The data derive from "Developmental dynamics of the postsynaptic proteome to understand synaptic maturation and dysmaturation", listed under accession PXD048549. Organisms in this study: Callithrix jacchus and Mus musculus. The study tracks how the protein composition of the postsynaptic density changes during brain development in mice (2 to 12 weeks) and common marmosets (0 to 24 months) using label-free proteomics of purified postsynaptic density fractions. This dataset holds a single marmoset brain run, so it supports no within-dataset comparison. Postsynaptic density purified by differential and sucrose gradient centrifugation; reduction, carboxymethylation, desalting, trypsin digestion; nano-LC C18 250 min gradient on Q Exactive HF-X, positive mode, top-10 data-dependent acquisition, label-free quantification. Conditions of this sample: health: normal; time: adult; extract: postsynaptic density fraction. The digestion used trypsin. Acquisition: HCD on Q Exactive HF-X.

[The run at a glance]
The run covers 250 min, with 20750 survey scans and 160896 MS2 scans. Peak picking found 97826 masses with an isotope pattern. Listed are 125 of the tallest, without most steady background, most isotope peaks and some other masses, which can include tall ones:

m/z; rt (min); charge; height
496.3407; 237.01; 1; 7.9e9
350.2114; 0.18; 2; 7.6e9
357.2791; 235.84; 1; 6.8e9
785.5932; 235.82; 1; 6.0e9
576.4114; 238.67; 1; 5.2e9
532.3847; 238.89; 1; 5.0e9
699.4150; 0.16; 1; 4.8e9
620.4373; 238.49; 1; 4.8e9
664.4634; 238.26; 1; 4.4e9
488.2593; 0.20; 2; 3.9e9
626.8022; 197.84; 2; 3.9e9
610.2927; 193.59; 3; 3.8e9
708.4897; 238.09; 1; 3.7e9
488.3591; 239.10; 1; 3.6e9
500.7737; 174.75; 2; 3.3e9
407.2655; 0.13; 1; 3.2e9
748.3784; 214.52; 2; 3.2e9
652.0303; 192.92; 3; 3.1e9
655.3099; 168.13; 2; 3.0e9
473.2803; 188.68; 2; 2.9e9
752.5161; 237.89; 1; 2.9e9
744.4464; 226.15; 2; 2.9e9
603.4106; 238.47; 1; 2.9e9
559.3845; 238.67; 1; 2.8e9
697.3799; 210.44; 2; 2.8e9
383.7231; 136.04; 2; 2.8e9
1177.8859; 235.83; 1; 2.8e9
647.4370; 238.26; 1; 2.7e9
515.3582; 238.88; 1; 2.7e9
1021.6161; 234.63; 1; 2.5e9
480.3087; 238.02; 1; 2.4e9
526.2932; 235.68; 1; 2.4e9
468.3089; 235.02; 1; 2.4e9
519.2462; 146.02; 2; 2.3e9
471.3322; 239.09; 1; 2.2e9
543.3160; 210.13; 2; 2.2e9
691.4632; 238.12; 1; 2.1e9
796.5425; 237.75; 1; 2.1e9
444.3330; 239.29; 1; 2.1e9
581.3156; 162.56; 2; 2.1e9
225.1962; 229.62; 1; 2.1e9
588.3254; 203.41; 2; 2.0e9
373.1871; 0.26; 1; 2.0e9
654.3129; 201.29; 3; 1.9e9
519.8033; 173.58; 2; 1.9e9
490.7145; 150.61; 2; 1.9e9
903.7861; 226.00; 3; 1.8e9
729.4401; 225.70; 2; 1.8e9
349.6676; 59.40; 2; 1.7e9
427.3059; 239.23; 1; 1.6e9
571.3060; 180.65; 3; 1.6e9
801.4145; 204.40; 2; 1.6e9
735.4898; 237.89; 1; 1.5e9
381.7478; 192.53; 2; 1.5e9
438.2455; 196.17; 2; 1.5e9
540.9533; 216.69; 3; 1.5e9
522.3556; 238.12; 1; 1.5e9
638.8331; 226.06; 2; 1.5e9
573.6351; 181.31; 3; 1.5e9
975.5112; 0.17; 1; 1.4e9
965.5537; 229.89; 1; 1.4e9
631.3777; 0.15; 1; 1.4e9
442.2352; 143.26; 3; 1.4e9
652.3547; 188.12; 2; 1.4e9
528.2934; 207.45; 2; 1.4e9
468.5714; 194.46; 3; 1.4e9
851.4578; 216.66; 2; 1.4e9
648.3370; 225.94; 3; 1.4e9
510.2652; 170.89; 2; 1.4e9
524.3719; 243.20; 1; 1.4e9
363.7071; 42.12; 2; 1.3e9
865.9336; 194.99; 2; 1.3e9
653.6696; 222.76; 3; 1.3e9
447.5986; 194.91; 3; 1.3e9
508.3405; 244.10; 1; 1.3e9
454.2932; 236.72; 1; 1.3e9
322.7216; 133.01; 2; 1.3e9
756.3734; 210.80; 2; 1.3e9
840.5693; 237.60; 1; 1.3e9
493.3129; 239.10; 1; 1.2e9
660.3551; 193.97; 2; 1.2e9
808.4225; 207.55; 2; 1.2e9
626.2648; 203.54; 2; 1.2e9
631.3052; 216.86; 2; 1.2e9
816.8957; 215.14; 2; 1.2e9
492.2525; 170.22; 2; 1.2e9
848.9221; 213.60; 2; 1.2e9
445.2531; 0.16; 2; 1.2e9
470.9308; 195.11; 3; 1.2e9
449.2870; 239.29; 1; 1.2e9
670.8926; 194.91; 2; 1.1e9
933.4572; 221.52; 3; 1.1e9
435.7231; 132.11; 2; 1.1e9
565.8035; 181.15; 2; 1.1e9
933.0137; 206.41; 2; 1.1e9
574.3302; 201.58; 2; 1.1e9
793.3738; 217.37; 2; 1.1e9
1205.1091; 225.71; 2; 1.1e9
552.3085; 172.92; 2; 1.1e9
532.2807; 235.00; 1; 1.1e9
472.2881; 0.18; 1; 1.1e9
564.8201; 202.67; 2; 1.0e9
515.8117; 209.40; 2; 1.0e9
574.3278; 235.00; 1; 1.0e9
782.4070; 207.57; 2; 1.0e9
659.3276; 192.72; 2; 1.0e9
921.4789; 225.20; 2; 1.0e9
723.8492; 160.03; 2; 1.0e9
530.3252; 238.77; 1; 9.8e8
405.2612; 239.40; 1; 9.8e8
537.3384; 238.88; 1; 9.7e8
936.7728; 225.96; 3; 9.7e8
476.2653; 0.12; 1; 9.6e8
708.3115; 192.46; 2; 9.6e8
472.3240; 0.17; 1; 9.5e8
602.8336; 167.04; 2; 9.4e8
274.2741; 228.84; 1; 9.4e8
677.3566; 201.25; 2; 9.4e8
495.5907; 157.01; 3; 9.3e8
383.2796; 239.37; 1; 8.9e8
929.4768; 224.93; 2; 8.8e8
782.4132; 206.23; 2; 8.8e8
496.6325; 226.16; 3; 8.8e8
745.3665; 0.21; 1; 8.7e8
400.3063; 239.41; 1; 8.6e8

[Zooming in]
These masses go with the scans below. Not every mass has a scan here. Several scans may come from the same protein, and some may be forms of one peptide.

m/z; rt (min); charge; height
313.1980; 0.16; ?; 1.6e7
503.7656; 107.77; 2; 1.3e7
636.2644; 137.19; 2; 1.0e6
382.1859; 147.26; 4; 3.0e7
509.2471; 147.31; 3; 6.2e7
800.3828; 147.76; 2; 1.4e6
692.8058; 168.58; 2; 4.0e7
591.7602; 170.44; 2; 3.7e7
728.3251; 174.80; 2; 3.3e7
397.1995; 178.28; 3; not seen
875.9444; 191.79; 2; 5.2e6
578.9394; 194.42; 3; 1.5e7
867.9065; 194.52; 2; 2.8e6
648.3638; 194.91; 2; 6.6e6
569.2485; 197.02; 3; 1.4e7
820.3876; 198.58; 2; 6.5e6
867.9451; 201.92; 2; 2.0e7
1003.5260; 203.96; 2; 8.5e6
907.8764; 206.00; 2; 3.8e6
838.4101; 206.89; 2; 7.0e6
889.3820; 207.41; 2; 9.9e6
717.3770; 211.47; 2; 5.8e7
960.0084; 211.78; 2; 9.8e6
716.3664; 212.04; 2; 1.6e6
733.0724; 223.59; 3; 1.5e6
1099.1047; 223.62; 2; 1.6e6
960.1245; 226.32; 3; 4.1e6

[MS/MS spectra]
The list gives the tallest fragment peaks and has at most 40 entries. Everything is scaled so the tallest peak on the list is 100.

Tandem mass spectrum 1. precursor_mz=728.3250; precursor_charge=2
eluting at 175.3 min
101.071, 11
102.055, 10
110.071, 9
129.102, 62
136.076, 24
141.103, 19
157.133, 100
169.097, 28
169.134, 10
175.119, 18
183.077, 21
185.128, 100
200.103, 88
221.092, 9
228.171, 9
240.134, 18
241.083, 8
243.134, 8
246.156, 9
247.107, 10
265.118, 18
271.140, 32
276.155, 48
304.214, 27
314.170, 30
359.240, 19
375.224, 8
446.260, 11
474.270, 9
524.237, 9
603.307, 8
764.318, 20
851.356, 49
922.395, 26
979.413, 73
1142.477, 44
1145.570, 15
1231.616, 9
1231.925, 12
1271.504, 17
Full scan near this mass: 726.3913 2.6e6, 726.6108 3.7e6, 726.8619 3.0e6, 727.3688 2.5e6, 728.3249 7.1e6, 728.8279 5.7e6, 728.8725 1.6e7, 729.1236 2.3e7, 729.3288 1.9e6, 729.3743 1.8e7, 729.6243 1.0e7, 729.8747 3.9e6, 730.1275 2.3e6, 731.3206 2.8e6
Peak annotations: y(1) +R at 175.12, y(2) +A at 246.16, y(3) +I at 359.24, y(4) +D at 474.27, y(5) +E at 603.31, y(6) +C(+58.01) at 764.32, y(7) +S at 851.36, y(8) +A at 922.40, y(9) +G at 979.41, y(10) +Y at 1142.48, y(11) +E at 1271.50, b(2) +AL at 185.13, b(3) +E at 314.17, a(2) at 157.13, int. YG at 221.09, int. LE at 243.13, E immonium at 102.06, Y immonium at 136.08
Call: ALEYGASC(+58.01)EDIAR
Estimated confidence: very high, 99%
Source protein: Dihydrolipoyl dehydrogenase (DLD, U3DXC0)

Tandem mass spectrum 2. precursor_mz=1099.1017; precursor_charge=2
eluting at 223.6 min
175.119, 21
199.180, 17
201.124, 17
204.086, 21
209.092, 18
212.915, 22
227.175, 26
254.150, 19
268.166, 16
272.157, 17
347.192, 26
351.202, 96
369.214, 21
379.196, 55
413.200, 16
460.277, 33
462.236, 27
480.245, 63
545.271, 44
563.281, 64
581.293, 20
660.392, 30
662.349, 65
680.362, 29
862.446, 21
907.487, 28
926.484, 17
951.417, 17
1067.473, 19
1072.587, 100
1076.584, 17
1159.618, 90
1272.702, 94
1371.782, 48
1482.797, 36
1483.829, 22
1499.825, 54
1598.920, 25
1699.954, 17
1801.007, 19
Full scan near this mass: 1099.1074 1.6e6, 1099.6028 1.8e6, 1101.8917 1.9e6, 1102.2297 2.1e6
Peak annotations: y(3) +AEK at 347.19, y(4) +L at 460.28, y(6) +SI at 660.39, y(8) +SD at 862.45, y(10) +PL at 1072.59, y(11) +S at 1159.62, y(12) +L at 1272.70, y(13) +V at 1371.78, y(14) +Q at 1499.83, y(15) +V at 1598.92, y(16) +T at 1699.95, y(17) +T at 1801.01, y(14)-NH3 at 1482.80, b(2)-H2O at 209.09, b(4)-H2O at 379.20, b(5)-H2O at 480.25, b(6)-H2O at 581.29, b(7)-H2O at 680.36, b(9)-H2O at 907.49, int. IL-CO at 199.18, int. TV at 201.12, int. IL at 227.18, int. PGI at 268.17, int. PGIT at 369.21, int. PLSD at 413.20
Call: EPGITTVQVLSPLSDSILAEK
Estimated confidence: very high, 99%
Source protein: Transmembrane protein 132B (TMEM132B, A0A5F4WAC0)

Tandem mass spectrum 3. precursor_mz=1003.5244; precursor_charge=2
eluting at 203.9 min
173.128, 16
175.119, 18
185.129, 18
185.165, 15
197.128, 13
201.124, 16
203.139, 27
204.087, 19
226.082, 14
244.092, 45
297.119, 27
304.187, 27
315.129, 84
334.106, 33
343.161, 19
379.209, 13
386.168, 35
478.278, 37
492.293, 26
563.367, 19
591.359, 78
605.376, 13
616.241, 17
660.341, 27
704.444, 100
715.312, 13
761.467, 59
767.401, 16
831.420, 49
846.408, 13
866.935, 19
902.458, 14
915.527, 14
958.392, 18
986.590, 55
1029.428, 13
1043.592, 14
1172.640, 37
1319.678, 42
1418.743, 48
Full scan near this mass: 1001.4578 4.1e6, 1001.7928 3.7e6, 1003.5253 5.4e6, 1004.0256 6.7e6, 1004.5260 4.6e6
Peak annotations: y(2) +LA at 203.14, b(5) at 478.28, b(6) +I at 591.36, b(7) +L at 704.44, b(8) +G at 761.47, b(12) at 1043.59, b(13) +E at 1172.64, b(14) +M(+15.99) at 1319.68, b(14)²⁺ at 660.34, b(15) +V at 1418.74, b(17)²⁺ +NE at 831.42, b(18)²⁺ +A at 866.94, b(19)²⁺ +A at 902.46, y(2)-H2O at 185.13, a(2) at 185.17, a(6) at 563.37, int. NE-H2O at 226.08, int. NE at 244.09, int. NEA-H2O at 297.12, int. NEA at 315.13, int. GEM(+15.99) at 334.11, int. VNE at 343.16, int. LGAH at 379.21, int. NEAA at 386.17
Call: VLGAHILGPGAGEM(+15.99)VNEAALA
Estimated confidence: very high, 99%
Source protein: Dihydrolipoyl dehydrogenase (DLD, U3DXC0)

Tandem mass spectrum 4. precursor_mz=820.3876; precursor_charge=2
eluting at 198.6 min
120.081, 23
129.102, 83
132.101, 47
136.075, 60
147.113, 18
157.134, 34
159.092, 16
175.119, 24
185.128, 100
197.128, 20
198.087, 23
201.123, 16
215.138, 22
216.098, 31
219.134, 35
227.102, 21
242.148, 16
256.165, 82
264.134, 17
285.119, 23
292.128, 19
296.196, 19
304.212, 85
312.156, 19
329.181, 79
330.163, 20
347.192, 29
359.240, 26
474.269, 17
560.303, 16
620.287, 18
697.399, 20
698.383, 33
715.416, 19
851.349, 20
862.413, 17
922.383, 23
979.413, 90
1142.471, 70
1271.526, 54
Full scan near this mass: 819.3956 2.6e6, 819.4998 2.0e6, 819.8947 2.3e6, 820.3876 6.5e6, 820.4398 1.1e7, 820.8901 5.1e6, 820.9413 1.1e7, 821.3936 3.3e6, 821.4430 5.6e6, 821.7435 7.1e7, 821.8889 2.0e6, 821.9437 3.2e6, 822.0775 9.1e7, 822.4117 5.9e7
Against scan 1, the neutral mass is about 184.13 Da heavier. The peaks in common include scan 1's y(1), y(3), y(4), y(7), y(8), y(9), y(10) and y(11).
Peak annotations: y(1) +R at 175.12, y(3) +IA at 359.24, y(4) +D at 474.27, y(7) +SC(+58.01)E at 851.35, y(8) +A at 922.38, y(9) +G at 979.41, y(10) +Y at 1142.47, y(11) +E at 1271.53, b(2) +AL at 185.13, b(3) +A at 256.17, a(2) at 157.13, int. GAS-H2O at 198.09, int. GAS at 216.10, int. YGA at 292.13, Y immonium at 136.08
Call: ALALEYGASC(+58.01)EDIAR
Estimated confidence: very high, 99%
Source protein: Dihydrolipoyl dehydrogenase (DLD, U3DXC0)

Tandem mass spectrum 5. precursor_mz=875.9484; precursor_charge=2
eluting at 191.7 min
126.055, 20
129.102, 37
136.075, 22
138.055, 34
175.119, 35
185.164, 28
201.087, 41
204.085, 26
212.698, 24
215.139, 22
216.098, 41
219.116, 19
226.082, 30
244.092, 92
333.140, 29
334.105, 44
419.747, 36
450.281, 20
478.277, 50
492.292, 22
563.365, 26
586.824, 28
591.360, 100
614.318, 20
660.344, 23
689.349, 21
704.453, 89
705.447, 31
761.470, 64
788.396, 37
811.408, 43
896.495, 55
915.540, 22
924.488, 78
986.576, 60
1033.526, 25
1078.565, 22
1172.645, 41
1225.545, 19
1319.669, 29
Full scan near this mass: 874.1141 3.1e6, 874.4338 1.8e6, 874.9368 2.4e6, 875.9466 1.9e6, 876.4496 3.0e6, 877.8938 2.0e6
Relative to scan 3, this peptide measures about 255.15 Da lighter. Recurring here: that scan's b(5), b(6), b(7), b(8), b(13), b(14) and b(14)²⁺.
Peak annotations: y(3) +NEA at 333.14, b(5) at 478.28, b(6) +I at 591.36, b(7) +L at 704.45, b(8) +G at 761.47, b(10) +PG at 915.54, b(11) +A at 986.58, b(13) +GE at 1172.65, b(13)²⁺ at 586.82, b(14) +M(+15.99) at 1319.67, b(14)²⁺ at 660.34, y(2)-H2O at 201.09, a(2) at 185.16, a(5) at 450.28, a(6) at 563.37, int. NE-CO at 216.10, int. NE-H2O at 226.08, int. NE at 244.09, int. GEM(+15.99) at 334.11
Call: VLGAHILGPGAGEM(+15.99)VNEA
Estimated confidence: very high, 99%
Source protein: Dihydrolipoyl dehydrogenase (DLD, U3DXC0)

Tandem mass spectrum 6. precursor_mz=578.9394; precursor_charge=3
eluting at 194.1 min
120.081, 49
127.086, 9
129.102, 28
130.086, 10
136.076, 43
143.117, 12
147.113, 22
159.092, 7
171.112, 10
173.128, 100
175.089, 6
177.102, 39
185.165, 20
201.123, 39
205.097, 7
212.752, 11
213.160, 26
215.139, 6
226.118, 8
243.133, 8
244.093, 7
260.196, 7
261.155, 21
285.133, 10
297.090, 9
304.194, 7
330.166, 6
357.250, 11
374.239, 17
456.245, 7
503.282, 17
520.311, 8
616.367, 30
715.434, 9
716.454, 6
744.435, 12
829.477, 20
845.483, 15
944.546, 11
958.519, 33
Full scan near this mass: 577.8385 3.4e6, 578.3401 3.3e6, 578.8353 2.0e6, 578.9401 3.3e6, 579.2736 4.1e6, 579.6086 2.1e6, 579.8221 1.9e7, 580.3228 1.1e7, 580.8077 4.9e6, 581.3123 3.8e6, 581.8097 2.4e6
Peak annotations: y(1) +K at 147.11, y(2) +L at 260.20, y(4) +DQ at 503.28, y(5) +L at 616.37, y(6) +V at 715.43, y(7) +N at 829.48, y(1)-H2O at 129.10, y(1)-NH3 at 130.09, a(2) at 127.09, int. VLDQ at 456.25, F immonium at 120.08
Call: GPDVC(+58.01)FDNNVLDQLK
Estimated confidence: high, 90%

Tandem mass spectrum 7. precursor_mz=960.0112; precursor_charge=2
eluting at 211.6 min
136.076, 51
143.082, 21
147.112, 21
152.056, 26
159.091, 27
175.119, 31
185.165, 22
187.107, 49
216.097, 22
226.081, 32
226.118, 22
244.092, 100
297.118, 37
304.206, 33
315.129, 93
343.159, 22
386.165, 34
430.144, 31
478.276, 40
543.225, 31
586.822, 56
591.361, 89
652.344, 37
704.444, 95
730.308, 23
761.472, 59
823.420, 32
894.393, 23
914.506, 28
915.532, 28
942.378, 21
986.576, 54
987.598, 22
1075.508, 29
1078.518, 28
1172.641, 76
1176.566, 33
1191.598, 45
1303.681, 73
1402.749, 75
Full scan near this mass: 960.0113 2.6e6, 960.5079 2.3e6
Compared with scan 3, this peptide measures about 87.03 Da lighter. Recurring here: that scan's b(5), b(6), b(7), b(8) and b(13). Moved by the same mass, divided by the ion's charge: scan 3's b(18)²⁺ to 823.42 (b(17)²⁺ here).
Peak annotations: b(5) at 478.28, b(6) +I at 591.36, b(7) +L at 704.44, b(8) +G at 761.47, b(10) +PG at 915.53, b(11) +A at 986.58, b(13) +GE at 1172.64, b(13)²⁺ at 586.82, b(14) +M at 1303.68, b(14)²⁺ at 652.34, b(15) +V at 1402.75, b(17)²⁺ +NE at 823.42, a(2) at 185.17, int. AA at 143.08, int. NE-CO at 216.10, int. NE-H2O at 226.08, int. PGA at 226.12, int. NE at 244.09, int. NEA-H2O at 297.12, int. NEA at 315.13, int. VNE at 343.16, int. NEAA at 386.17, int. PGAGEM at 543.23
Call: VLGAHILGPGAGEMVNEAAL
Estimated confidence: very high, 99%
Source protein: Dihydrolipoyl dehydrogenase (DLD, U3DXC0)

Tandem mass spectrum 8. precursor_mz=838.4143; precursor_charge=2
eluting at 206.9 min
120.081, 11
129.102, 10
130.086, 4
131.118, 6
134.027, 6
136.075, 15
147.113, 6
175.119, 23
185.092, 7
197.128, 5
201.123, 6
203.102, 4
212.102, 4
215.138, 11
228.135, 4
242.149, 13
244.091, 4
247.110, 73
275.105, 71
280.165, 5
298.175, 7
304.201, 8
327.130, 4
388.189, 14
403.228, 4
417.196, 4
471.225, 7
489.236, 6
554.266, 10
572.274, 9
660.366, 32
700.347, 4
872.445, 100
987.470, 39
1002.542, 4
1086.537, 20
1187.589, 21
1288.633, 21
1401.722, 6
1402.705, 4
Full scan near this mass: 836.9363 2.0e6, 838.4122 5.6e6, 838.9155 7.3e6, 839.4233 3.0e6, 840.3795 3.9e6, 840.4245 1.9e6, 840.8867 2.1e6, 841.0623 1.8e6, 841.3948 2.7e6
Peak annotations: y(1) +R at 175.12, y(3) +ID at 403.23, y(6) +SGI at 660.37, y(8) +PD at 872.45, y(9) +D at 987.47, y(10) +V at 1086.54, y(11) +T at 1187.59, y(12) +T at 1288.63, y(13) +L at 1401.72, b(2) +C(+58.01)I at 275.11, b(3) +L at 388.19, b(4) +T at 489.24, b(4)-H2O at 471.23, b(5)-H2O at 572.27, a(1) at 134.03, a(2) at 247.11, int. TT-H2O at 185.09, int. LT-H2O at 197.13, int. TV at 201.12, int. TT at 203.10, int. LT at 215.14, int. TTVD at 417.20
Call: C(+58.01)ILTTVDPDSGIIDR
Estimated confidence: very high, 99%
Source protein: Mitochondrial amidoxime reducing component 2 (MTARC1, F7IIC9)

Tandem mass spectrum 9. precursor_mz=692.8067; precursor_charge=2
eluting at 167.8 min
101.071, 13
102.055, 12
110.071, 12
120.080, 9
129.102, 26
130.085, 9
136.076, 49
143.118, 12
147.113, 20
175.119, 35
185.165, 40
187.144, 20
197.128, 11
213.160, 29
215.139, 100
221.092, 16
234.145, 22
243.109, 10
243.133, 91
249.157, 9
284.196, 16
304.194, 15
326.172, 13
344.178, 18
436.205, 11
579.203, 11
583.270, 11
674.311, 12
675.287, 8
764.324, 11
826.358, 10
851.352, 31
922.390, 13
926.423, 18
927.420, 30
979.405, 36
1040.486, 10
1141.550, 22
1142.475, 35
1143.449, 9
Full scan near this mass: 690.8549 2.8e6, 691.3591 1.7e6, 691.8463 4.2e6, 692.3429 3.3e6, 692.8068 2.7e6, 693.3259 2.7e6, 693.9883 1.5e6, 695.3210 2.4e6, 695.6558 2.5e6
Against scan 1, the neutral mass is about 71.04 Da lighter. Shared peaks include scan 1's y(1), y(6), y(7), y(8), y(9) and y(10). Moved by the same mass: scan 1's b(3) to 243.13 (b(2) here).
Peak annotations: y(1) +R at 175.12, y(6) at 764.32, y(7) +S at 851.35, y(8) +A at 922.39, y(9) +G at 979.41, y(10) +Y at 1142.48, b(2) +LE at 243.13, a(2) at 215.14, int. YG at 221.09, E immonium at 102.06, Y immonium at 136.08
Call: LEYGASC(+58.01)EDIAR
Estimated confidence: very high, 99%
Source protein: Dihydrolipoyl dehydrogenase (DLD, U3DXC0)

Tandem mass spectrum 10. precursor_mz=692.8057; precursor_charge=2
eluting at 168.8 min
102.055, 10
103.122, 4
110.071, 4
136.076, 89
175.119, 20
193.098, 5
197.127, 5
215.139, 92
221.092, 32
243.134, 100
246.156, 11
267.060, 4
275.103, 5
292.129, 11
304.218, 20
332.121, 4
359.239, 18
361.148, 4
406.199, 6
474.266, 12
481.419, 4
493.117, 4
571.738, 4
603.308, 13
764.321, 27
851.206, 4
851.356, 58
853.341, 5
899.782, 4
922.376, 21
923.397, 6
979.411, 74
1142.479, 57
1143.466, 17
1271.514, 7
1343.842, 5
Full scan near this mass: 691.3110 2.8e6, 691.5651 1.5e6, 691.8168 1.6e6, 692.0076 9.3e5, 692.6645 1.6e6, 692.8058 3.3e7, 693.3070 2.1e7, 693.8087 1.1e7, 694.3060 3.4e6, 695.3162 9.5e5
The same precursor as scan 9. The peaks in common include scan 9's b(2), y(1), y(6), y(7), y(9) and y(10).
Peak annotations: y(1) +R at 175.12, y(2) +A at 246.16, y(3) +I at 359.24, y(4) +D at 474.27, y(5) +E at 603.31, y(6) +C(+58.01) at 764.32, y(7) +S at 851.36, y(9) +GA at 979.41, y(10) +Y at 1142.48, y(10)²⁺ at 571.74, y(11) +E at 1271.51, b(2) +LE at 243.13, b(3) +Y at 406.20, a(2) at 215.14, int. YG-CO at 193.10, int. YG at 221.09, int. YGA at 292.13, E immonium at 102.06, Y immonium at 136.08
Call: LEYGASC(+58.01)EDIAR
Estimated confidence: very high, 99%
Source protein: Dihydrolipoyl dehydrogenase (DLD, U3DXC0)

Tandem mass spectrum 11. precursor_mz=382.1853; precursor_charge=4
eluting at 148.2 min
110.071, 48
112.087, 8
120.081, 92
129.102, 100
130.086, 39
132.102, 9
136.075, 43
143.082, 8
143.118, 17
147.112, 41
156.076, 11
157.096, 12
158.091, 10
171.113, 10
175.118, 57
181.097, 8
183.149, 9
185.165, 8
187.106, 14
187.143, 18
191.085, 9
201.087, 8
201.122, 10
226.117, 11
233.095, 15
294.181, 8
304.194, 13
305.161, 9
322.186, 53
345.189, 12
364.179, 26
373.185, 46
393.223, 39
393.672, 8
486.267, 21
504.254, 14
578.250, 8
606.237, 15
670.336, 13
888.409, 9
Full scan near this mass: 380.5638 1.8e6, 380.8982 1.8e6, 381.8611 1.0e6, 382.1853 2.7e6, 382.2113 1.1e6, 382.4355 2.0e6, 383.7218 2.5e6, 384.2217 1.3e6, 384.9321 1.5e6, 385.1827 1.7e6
Peak annotations: y(1) +R at 175.12, y(2) +F at 322.19, y(3) +A at 393.22, b(5) at 606.24, y(1)-NH3 at 158.09, y(2)-NH3 at 305.16, y(4)-H2O at 504.25, b(7)-H2O²⁺ at 393.67, a(2) at 233.10, a(5) at 578.25, H immonium at 110.07, R-NH3 immonium at 112.09, F immonium at 120.08
Call: VC(+58.01)HAHPTLSEAFR
Estimated confidence: high, 90%
Source protein: Dihydrolipoyl dehydrogenase (DLD, U3DXC0)

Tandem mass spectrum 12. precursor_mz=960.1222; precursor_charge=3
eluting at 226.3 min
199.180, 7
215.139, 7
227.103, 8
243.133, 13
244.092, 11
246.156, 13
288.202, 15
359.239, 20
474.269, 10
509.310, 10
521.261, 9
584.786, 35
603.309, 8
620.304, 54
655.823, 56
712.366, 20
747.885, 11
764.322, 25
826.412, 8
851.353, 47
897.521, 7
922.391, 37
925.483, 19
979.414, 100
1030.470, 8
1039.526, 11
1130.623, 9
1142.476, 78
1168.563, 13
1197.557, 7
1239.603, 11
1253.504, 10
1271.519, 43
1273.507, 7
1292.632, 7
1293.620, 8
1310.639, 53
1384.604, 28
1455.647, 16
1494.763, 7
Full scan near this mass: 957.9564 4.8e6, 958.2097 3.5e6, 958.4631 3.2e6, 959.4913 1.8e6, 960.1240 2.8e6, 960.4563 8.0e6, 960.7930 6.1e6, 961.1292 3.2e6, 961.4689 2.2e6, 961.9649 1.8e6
Relative to scan 4, this peptide measures about 1238.58 Da heavier. Recurring here: scan 4's y(3), y(4), y(7), y(8), y(9), y(10) and y(11). Moved by the same mass: scan 4's b(3) to 1494.76 (b(16) here).
Peak annotations: y(2) +AR at 246.16, y(3) +I at 359.24, y(4) +D at 474.27, y(5) +E at 603.31, y(6) +C(+58.01) at 764.32, y(7) +S at 851.35, y(8) +A at 922.39, y(9) +G at 979.41, y(10) +Y at 1142.48, y(11) +E at 1271.52, y(12) +L at 1384.60, y(13) +A at 1455.65, b(6) at 509.31, b(9) +GEM at 826.41, b(10) +V at 925.48, b(11) +N at 1039.53, b(12) +E at 1168.56, b(13) +A at 1239.60, b(14) +A at 1310.64, b(16) +LA at 1494.76, y(11)-H2O at 1253.50, b(14)-H2O at 1292.63, b(14)-NH3 at 1293.62, a(2) at 199.18, int. LE-CO at 215.14, int. LE at 243.13, int. NE at 244.09
Call: ILGPGAGEMVNEAALALEYGASC(+58.01)EDIAR
Estimated confidence: very high, 99%
Source protein: Dihydrolipoyl dehydrogenase (DLD, U3DXC0)

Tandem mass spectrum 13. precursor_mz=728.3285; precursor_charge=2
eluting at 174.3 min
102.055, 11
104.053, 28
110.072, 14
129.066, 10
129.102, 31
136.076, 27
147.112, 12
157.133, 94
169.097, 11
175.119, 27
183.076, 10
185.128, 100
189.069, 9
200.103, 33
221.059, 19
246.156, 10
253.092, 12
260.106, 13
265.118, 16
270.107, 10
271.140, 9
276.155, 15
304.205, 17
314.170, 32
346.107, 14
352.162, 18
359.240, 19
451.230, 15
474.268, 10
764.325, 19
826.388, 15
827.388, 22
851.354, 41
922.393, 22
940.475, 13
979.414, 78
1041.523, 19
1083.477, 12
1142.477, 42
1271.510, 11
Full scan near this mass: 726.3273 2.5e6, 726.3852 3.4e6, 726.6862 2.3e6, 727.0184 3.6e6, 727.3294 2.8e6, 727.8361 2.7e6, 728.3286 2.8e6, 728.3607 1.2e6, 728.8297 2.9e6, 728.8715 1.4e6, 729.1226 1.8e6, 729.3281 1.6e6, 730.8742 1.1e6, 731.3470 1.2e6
The same precursor as scan 1. Shared peaks include that scan's y(3), y(4), y(6), y(7), y(8), y(9), y(10) and y(11).
Peak annotations: y(1) +R at 175.12, y(2) +A at 246.16, y(3) +I at 359.24, y(4) +D at 474.27, y(6) +C(+58.01)E at 764.33, y(7) +S at 851.35, y(8) +A at 922.39, y(9) +G at 979.41, y(10) +Y at 1142.48, y(11) +E at 1271.51, b(2) +AL at 185.13, b(3) +E at 314.17, a(2) at 157.13, int. GA at 129.07, E immonium at 102.06, Y immonium at 136.08
Call: ALEYGASC(+58.01)EDIAR
Estimated confidence: very high, 99%
Source protein: Dihydrolipoyl dehydrogenase (DLD, U3DXC0)

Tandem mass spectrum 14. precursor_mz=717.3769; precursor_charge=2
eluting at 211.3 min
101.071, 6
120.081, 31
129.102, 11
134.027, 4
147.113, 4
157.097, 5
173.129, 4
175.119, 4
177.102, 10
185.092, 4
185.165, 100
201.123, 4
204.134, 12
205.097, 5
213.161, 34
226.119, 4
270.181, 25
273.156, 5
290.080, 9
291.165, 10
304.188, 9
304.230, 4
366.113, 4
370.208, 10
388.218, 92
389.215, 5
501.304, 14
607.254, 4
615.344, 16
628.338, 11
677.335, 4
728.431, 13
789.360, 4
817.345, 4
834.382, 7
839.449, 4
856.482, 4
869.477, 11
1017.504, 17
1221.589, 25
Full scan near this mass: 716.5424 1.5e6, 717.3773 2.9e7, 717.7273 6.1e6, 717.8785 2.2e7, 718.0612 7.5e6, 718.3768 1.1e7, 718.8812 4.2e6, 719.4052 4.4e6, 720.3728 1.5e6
Peak annotations: y(1) +K at 147.11, y(2) +G at 204.13, y(3) +S at 291.17, y(4) +P at 388.22, y(5) +L at 501.30, y(6) +N at 615.34, y(7) +L at 728.43, y(8) +Q at 856.48, y(9) +C(+58.01) at 1017.50, y(11) +GF at 1221.59, b(2) +VL at 213.16, b(3) +G at 270.18, y(1)-H2O at 129.10, y(3)-H2O at 273.16, y(4)-H2O at 370.21, y(8)-NH3 at 839.45, a(2) at 185.17, int. PS-CO at 157.10, int. GF-CO at 177.10, int. PS at 185.09, int. GF at 205.10, int. C(+58.01)Q at 290.08, int. GFC(+58.01) at 366.11, Q immonium at 101.07, F immonium at 120.08
Call: VLGFC(+58.01)QLNLPSGK
Estimated confidence: very high, 99%
Source protein: Sodium/potassium-transporting ATPase subunit alpha-2 (ATP1A2, A0A8I4A362)

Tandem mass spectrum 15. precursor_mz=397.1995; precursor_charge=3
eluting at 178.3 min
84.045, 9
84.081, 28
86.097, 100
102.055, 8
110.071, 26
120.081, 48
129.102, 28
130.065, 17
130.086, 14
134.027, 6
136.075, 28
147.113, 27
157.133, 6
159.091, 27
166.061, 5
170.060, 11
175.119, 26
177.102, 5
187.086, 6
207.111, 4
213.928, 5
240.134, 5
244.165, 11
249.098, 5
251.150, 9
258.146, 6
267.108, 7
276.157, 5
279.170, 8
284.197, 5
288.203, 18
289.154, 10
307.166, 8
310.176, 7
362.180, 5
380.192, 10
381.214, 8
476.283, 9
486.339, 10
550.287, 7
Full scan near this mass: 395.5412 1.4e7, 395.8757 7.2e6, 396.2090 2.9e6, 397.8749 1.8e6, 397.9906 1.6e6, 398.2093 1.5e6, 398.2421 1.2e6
Peak annotations: y(1) +K at 147.11, y(2) +Y at 310.18, y(3) +A at 381.21, b(2) +IH at 251.15, b(3) +E at 380.19, y(1)-H2O at 129.10, y(1)-NH3 at 130.09, b(3)-H2O at 362.18, int. HE-H2O at 249.10, int. HE at 267.11, E-H2O immonium at 84.05, K-NH3 immonium at 84.08, L/I immonium at 86.10, E immonium at 102.06, H immonium at 110.07, Y immonium at 136.08, W immonium at 159.09
Call: IHEGWWAYK
Estimated confidence: very high, 98%
Source protein: Carbonic anhydrase-related protein 10 (Ca10, P61215, Mus musculus)

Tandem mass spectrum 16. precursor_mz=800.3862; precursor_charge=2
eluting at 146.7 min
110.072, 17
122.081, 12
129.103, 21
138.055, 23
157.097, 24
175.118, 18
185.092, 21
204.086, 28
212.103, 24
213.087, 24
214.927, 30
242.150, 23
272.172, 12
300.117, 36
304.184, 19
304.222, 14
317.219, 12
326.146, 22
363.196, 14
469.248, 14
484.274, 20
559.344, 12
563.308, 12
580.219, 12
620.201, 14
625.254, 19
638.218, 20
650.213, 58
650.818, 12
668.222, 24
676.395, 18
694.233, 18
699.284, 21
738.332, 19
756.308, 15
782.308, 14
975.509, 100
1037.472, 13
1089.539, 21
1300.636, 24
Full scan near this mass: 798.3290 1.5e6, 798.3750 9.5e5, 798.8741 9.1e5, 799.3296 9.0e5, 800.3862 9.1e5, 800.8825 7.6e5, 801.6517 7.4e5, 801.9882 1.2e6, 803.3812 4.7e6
Peak annotations: y(1) +R at 175.12, y(3) +TS at 363.20, y(5) +TV at 563.31, y(6) +L at 676.40, y(9) +PSD at 975.51, y(10) +N at 1089.54, y(12) +PN at 1300.64, y(12)²⁺ at 650.82, b(2) +SP at 185.09, b(3) +D at 300.12, b(6) +PNN at 625.25, b(10) at 1037.47, a(2) at 157.10, int. PNN at 326.15
Call: SPDPNNPSDLTVTSR
Estimated confidence: very high, 99%
Source protein: Transmembrane protein 132B (TMEM132B, A0A5F4WAC0)

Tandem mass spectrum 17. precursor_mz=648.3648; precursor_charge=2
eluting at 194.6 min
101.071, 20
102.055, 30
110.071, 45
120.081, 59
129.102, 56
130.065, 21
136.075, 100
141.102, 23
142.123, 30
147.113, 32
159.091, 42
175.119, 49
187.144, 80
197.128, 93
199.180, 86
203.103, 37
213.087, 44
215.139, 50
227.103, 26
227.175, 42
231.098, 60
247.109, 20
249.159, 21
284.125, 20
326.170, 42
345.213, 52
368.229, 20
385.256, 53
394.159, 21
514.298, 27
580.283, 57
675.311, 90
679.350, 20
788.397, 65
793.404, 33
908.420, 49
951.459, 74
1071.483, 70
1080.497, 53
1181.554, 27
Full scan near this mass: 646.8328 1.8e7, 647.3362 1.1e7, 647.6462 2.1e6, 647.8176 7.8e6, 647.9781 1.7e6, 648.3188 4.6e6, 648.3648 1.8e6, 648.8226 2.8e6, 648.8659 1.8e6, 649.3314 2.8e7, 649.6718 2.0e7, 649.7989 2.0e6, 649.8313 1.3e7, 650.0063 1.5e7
Peak annotations: y(1) +K at 147.11, y(3) +PT at 345.21, b(3) +APD at 284.13, y(1)-H2O at 129.10, a(2) at 141.10, Q immonium at 101.07
Call: APDVDQLVLPTK
Estimated confidence: high, 90%
Source protein: Mitochondrial amidoxime reducing component 2 (MTARC1, F7IIC9)
Likely interfering peptide: ITEYLC(+58.01)EPLR/2 at m/z 647.82, with y(1) at 175.12, b(2) at 215.14, y(3) at 385.26, y(4) at 514.30, y(5) at 675.31, y(6) at 788.40, y(7) at 951.46, y(8) at 1080.50, y(9) at 1181.55

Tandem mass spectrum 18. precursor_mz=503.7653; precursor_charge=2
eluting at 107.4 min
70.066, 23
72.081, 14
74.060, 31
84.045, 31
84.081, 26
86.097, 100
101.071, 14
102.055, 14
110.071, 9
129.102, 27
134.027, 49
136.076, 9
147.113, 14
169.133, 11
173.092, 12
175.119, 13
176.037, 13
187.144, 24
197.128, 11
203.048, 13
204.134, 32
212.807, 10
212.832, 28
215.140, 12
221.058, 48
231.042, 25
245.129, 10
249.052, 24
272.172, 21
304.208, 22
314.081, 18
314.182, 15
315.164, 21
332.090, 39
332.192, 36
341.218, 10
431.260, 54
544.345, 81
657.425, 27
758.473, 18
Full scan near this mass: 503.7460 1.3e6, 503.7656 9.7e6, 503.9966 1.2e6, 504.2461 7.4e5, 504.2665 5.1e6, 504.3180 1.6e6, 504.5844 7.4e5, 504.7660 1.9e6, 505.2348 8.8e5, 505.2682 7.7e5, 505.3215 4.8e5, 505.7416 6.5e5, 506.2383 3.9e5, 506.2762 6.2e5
Peak annotations: y(1) +K at 147.11, y(2) +G at 204.13, y(3) +Q at 332.19, y(4) +V at 431.26, y(5) +L at 544.35, y(6) +I at 657.43, y(7) +T at 758.47, b(2) +C(+58.01)S at 249.05, y(1)-H2O at 129.10, y(3)-H2O at 314.18, y(3)-NH3 at 315.16, b(2)-H2O at 231.04, b(3)-H2O at 332.09, a(1) at 134.03, a(2) at 221.06, int. TI-CO at 187.14, int. TI-H2O at 197.13, int. TI at 215.14, int. LVQ at 341.22, V immonium at 72.08, T immonium at 74.06, Q-NH3 immonium at 84.05, K-NH3 immonium at 84.08, L/I immonium at 86.10, Q immonium at 101.07
Call: C(+58.01)STILVQGK
Estimated confidence: very high, 99%
Source protein: Sodium/potassium-transporting ATPase subunit alpha-2 (ATP1A2, A0A8I4A362)

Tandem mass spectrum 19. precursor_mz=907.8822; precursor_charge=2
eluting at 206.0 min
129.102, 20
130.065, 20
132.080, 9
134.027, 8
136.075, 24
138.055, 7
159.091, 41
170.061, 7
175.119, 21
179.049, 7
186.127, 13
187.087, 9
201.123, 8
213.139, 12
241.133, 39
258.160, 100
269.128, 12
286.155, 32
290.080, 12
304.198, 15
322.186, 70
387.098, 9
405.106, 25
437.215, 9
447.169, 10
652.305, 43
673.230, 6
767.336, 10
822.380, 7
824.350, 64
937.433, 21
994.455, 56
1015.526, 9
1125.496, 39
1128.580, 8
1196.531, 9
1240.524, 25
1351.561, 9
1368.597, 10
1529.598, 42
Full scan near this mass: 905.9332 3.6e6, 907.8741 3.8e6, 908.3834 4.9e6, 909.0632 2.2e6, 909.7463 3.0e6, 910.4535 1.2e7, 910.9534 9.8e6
Peak annotations: y(1) +R at 175.12, y(2) +F at 322.19, y(3) +D at 437.22, y(5) +SQ at 652.31, y(6) +D at 767.34, y(7) +G at 824.35, y(8) +L at 937.43, y(9) +G at 994.46, y(10) +M at 1125.50, y(11) +D at 1240.52, y(13) +C(+58.01)Q at 1529.60, b(2) +WV at 286.16, b(3) +C(+58.01) at 447.17, y(12)-NH3 at 1351.56, b(5)-NH3 at 673.23, a(2) at 258.16, int. C(+58.01)Q at 290.08, int. C(+58.01)QD at 405.11, W immonium at 159.09
Call: WVC(+58.01)QDMGLGDSQDFR
Estimated confidence: very high, 99%
Source protein: Transmembrane protein 132B (TMEM132B, A0A5F4WAC0)

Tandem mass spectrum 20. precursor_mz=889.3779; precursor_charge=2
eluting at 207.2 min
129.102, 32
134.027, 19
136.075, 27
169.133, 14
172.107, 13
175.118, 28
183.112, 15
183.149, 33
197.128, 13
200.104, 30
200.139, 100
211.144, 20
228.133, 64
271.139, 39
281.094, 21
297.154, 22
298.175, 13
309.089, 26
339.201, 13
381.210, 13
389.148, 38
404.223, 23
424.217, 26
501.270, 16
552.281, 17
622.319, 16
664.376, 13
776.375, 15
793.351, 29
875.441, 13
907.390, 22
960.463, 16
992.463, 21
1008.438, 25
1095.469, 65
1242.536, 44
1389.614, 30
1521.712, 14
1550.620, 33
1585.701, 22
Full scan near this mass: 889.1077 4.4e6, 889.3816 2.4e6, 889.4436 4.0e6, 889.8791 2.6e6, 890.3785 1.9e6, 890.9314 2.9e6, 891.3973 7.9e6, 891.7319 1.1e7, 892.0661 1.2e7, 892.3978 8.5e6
Peak annotations: y(1) +R at 175.12, y(4) +GTA at 404.22, y(7) +C(+58.01)VE at 793.35, y(8) +N at 907.39, y(9) +T at 1008.44, y(10) +S at 1095.47, y(11) +F at 1242.54, y(12) +F at 1389.61, y(13) +C(+58.01) at 1550.62, b(2) +NI at 228.13, b(3) +C(+58.01) at 389.15, a(2) at 200.14, int. C(+58.01)F-CO at 281.09, int. C(+58.01)F at 309.09
Call: NIC(+58.01)FFSTNC(+58.01)VEGTAR
Estimated confidence: very high, 99%
Source protein: Sodium/potassium-transporting ATPase subunit alpha-2 (ATP1A2, A0A8I4A362)

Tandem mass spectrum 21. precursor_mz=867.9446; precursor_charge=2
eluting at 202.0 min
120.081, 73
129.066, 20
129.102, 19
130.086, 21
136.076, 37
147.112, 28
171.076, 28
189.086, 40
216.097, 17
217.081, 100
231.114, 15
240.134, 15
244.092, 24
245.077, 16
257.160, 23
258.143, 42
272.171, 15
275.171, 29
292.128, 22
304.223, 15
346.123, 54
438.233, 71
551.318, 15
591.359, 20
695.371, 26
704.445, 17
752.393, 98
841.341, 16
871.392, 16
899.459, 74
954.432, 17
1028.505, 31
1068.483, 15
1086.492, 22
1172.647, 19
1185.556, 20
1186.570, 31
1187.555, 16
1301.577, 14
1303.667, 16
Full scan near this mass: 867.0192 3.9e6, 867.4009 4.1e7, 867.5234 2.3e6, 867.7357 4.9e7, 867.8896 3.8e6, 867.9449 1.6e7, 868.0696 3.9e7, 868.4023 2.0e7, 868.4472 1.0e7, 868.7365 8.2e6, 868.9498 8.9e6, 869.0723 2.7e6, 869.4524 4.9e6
Compared with scan 5, the neutral mass is about 16.01 Da lighter. Shared peaks include that scan's b(6), b(7) and b(13). Shifted by that mass: scan 5's b(14) to 1303.67.
Peak annotations: b(6) at 591.36, b(7) +L at 704.45, b(13) at 1172.65, b(14) +M at 1303.67
Call: VLGAHILGPGAGEMVNEA
Estimated confidence: low, 60%
Not ruled out: none of these, low, 40%
Source protein: Dihydrolipoyl dehydrogenase (DLD, U3DXC0), if the peptide is right

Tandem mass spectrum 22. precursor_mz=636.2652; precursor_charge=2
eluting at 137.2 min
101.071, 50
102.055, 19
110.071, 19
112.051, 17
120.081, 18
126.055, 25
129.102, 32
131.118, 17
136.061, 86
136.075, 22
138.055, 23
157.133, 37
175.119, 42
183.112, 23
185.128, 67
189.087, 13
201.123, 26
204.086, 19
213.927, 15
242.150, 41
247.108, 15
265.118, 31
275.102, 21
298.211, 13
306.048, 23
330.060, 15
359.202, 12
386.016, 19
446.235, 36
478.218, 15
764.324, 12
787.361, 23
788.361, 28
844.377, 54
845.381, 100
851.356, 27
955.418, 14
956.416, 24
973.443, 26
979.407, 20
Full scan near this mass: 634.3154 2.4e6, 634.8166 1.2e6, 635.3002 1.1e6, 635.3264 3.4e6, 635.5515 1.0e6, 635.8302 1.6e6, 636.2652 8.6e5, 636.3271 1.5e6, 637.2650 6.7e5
Compared with scan 10, the neutral mass is about 113.08 Da lighter. Recurring here: scan 10's y(1), y(6), y(7) and y(9).
Peak annotations: y(1) +R at 175.12, y(6) at 764.32, y(7) +S at 851.36, y(9) +GA at 979.41, b(2)-H2O at 275.10, a(1) at 102.06, a(2) at 265.12, Y immonium at 136.08
Call: EYGASC(+58.01)EDIAR
Estimated confidence: high, 85%
Not ruled out: none of these, very low, 15%
Source protein: Dihydrolipoyl dehydrogenase (DLD, U3DXC0)

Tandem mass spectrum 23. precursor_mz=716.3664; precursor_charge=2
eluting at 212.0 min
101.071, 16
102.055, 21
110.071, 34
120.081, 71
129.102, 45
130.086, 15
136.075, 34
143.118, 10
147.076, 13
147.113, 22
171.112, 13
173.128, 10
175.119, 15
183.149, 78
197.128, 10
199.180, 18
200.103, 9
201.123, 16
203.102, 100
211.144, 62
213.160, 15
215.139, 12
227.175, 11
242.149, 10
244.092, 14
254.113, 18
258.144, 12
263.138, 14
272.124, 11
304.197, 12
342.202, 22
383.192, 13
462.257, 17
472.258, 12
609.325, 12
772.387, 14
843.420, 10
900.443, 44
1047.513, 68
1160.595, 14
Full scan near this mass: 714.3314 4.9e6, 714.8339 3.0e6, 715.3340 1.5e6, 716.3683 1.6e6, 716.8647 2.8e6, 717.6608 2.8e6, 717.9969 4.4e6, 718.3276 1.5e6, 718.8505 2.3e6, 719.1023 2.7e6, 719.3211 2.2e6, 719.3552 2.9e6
Peak annotations: y(1) +K at 147.11, y(4) +SVE at 462.26, y(5) +F at 609.33, y(6) +Y at 772.39, y(7) +A at 843.42, y(8) +G at 900.44, y(9) +F at 1047.51, y(10) +L at 1160.60, b(3) +SSP at 272.12, y(1)-H2O at 129.10, y(1)-NH3 at 130.09, y(2)-H2O at 258.14, b(3)-H2O at 254.11, a(2) at 147.08, E immonium at 102.06, F immonium at 120.08, Y immonium at 136.08
Call: SSPLFGAYFSVEK
Estimated confidence: high, 90%
Source protein: Mitochondrial amidoxime reducing component 2 (MTARC1, F7IIC9)

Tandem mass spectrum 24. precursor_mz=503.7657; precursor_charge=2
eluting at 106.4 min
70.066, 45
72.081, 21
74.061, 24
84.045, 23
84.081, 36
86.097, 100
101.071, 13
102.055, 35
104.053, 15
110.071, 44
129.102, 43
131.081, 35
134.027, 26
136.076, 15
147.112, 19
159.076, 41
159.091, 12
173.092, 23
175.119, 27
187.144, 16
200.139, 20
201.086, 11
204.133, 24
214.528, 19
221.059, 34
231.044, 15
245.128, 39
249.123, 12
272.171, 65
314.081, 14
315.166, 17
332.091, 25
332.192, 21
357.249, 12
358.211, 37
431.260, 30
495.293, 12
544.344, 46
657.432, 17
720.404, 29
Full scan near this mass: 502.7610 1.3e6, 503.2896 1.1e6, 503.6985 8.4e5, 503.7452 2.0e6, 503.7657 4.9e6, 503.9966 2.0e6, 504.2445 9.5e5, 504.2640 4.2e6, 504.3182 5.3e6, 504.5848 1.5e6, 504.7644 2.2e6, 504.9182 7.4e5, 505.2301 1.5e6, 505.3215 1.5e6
Same precursor as scan 18. The peaks in common include scan 18's y(1), y(2), y(3), y(4), y(5) and y(6).
Peak annotations: y(1) +K at 147.11, y(2) +G at 204.13, y(3) +Q at 332.19, y(4) +V at 431.26, y(5) +L at 544.34, y(6) +I at 657.43, y(1)-H2O at 129.10, y(3)-NH3 at 315.17, b(2)-H2O at 231.04, b(3)-H2O at 332.09, a(1) at 134.03, a(2) at 221.06, V immonium at 72.08, T immonium at 74.06, Q-NH3 immonium at 84.05, K-NH3 immonium at 84.08, L/I immonium at 86.10, Q immonium at 101.07
Call: C(+58.01)STILVQGK
Estimated confidence: very high, 99%
Source protein: Sodium/potassium-transporting ATPase subunit alpha-2 (ATP1A2, A0A8I4A362)

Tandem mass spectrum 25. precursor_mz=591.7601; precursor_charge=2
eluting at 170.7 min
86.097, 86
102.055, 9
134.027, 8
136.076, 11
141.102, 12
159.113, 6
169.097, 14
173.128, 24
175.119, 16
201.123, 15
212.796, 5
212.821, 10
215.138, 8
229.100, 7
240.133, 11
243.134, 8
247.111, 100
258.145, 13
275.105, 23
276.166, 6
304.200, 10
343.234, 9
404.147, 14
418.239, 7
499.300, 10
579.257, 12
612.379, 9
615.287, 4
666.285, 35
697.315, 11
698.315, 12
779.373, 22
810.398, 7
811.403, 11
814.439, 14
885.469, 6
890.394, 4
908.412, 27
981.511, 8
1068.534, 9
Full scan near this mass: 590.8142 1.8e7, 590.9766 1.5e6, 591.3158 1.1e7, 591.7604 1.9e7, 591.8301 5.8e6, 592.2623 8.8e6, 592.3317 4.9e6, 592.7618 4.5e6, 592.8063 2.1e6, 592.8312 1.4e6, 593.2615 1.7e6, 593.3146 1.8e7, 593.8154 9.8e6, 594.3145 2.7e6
Peak annotations: y(1) +R at 175.12, y(4) +GSV at 418.24, y(5) +C(+58.01) at 579.26, y(6) +S at 666.29, y(7) +L at 779.37, y(8) +E at 908.41, b(2) +C(+58.01)I at 275.11, b(3) +E at 404.15, y(8)-H2O at 890.39, a(1) at 134.03, a(2) at 247.11, int. LS-CO at 173.13, int. LS at 201.12, int. IE-CO at 215.14, int. IE at 243.13, L/I immonium at 86.10, E immonium at 102.06
Call: C(+58.01)IELSC(+58.01)GSVR
Estimated confidence: very high, 99%
Source protein: Sodium/potassium-transporting ATPase subunit alpha-2 (ATP1A2, A0A8I4A362)

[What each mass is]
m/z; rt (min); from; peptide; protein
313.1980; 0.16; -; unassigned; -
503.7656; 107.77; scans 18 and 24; C(+58.01)STILVQGK; ATP1A2
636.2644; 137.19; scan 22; EYGASC(+58.01)EDIAR; DLD
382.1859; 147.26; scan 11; VC(+58.01)HAHPTLSEAFR; DLD
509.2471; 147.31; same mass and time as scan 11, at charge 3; VC(+58.01)HAHPTLSEAFR; DLD
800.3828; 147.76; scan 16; SPDPNNPSDLTVTSR; TMEM132B
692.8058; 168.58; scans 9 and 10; LEYGASC(+58.01)EDIAR; DLD
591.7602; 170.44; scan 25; C(+58.01)IELSC(+58.01)GSVR; ATP1A2
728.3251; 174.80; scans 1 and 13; ALEYGASC(+58.01)EDIAR; DLD
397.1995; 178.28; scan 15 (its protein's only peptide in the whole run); IHEGWWAYK; Ca10 (rests on one peptide)
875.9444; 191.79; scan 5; VLGAHILGPGAGEM(+15.99)VNEA; DLD
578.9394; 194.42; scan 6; GPDVC(+58.01)FDNNVLDQLK; -
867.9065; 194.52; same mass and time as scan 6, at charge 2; GPDVC(+58.01)FDNNVLDQLK; -
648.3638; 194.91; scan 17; APDVDQLVLPTK; MTARC1
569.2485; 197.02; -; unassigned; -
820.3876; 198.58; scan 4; ALALEYGASC(+58.01)EDIAR; DLD
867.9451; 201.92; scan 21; VLGAHILGPGAGEMVNEA (uncertain); DLD, if the peptide is right
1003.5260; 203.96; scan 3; VLGAHILGPGAGEM(+15.99)VNEAALA; DLD
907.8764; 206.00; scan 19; WVC(+58.01)QDMGLGDSQDFR; TMEM132B
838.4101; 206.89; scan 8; C(+58.01)ILTTVDPDSGIIDR; MTARC1
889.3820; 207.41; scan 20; NIC(+58.01)FFSTNC(+58.01)VEGTAR; ATP1A2
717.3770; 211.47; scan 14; VLGFC(+58.01)QLNLPSGK; ATP1A2
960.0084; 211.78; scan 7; VLGAHILGPGAGEMVNEAAL; DLD
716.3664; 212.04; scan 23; SSPLFGAYFSVEK; MTARC1
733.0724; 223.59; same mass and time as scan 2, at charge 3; EPGITTVQVLSPLSDSILAEK; TMEM132B
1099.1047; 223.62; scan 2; EPGITTVQVLSPLSDSILAEK; TMEM132B
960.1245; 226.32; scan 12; ILGPGAGEMVNEAALALEYGASC(+58.01)EDIAR; DLD

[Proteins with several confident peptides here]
- Scans 1, 3, 4, 5, 7, 9, 10, 11, 12, 13 and 22: 9 peptides of Dihydrolipoyl dehydrogenase (DLD, U3DXC0). These scans cover residues 450-495 of its 509 residues. Scan 21 may belong here too.
- Scans 2, 16 and 19: 3 peptides of Transmembrane protein 132B (TMEM132B, A0A5F4WAC0). These scans cover residues 651-671, 903-917 and 1079-1093 of its 1103 residues.
- Scans 8, 17 and 23: 3 peptides of Mitochondrial amidoxime reducing component 2 (MTARC1, F7IIC9). These scans cover residues 120-131, 265-279 and 302-314 of its 328 residues.
- Scans 14, 18, 20, 24 and 25: 4 peptides of Sodium/potassium-transporting ATPase subunit alpha-2 (ATP1A2, A0A8I4A362). These scans cover residues 378-392, 596-605, 654-662 and 688-700 of its 1282 residues.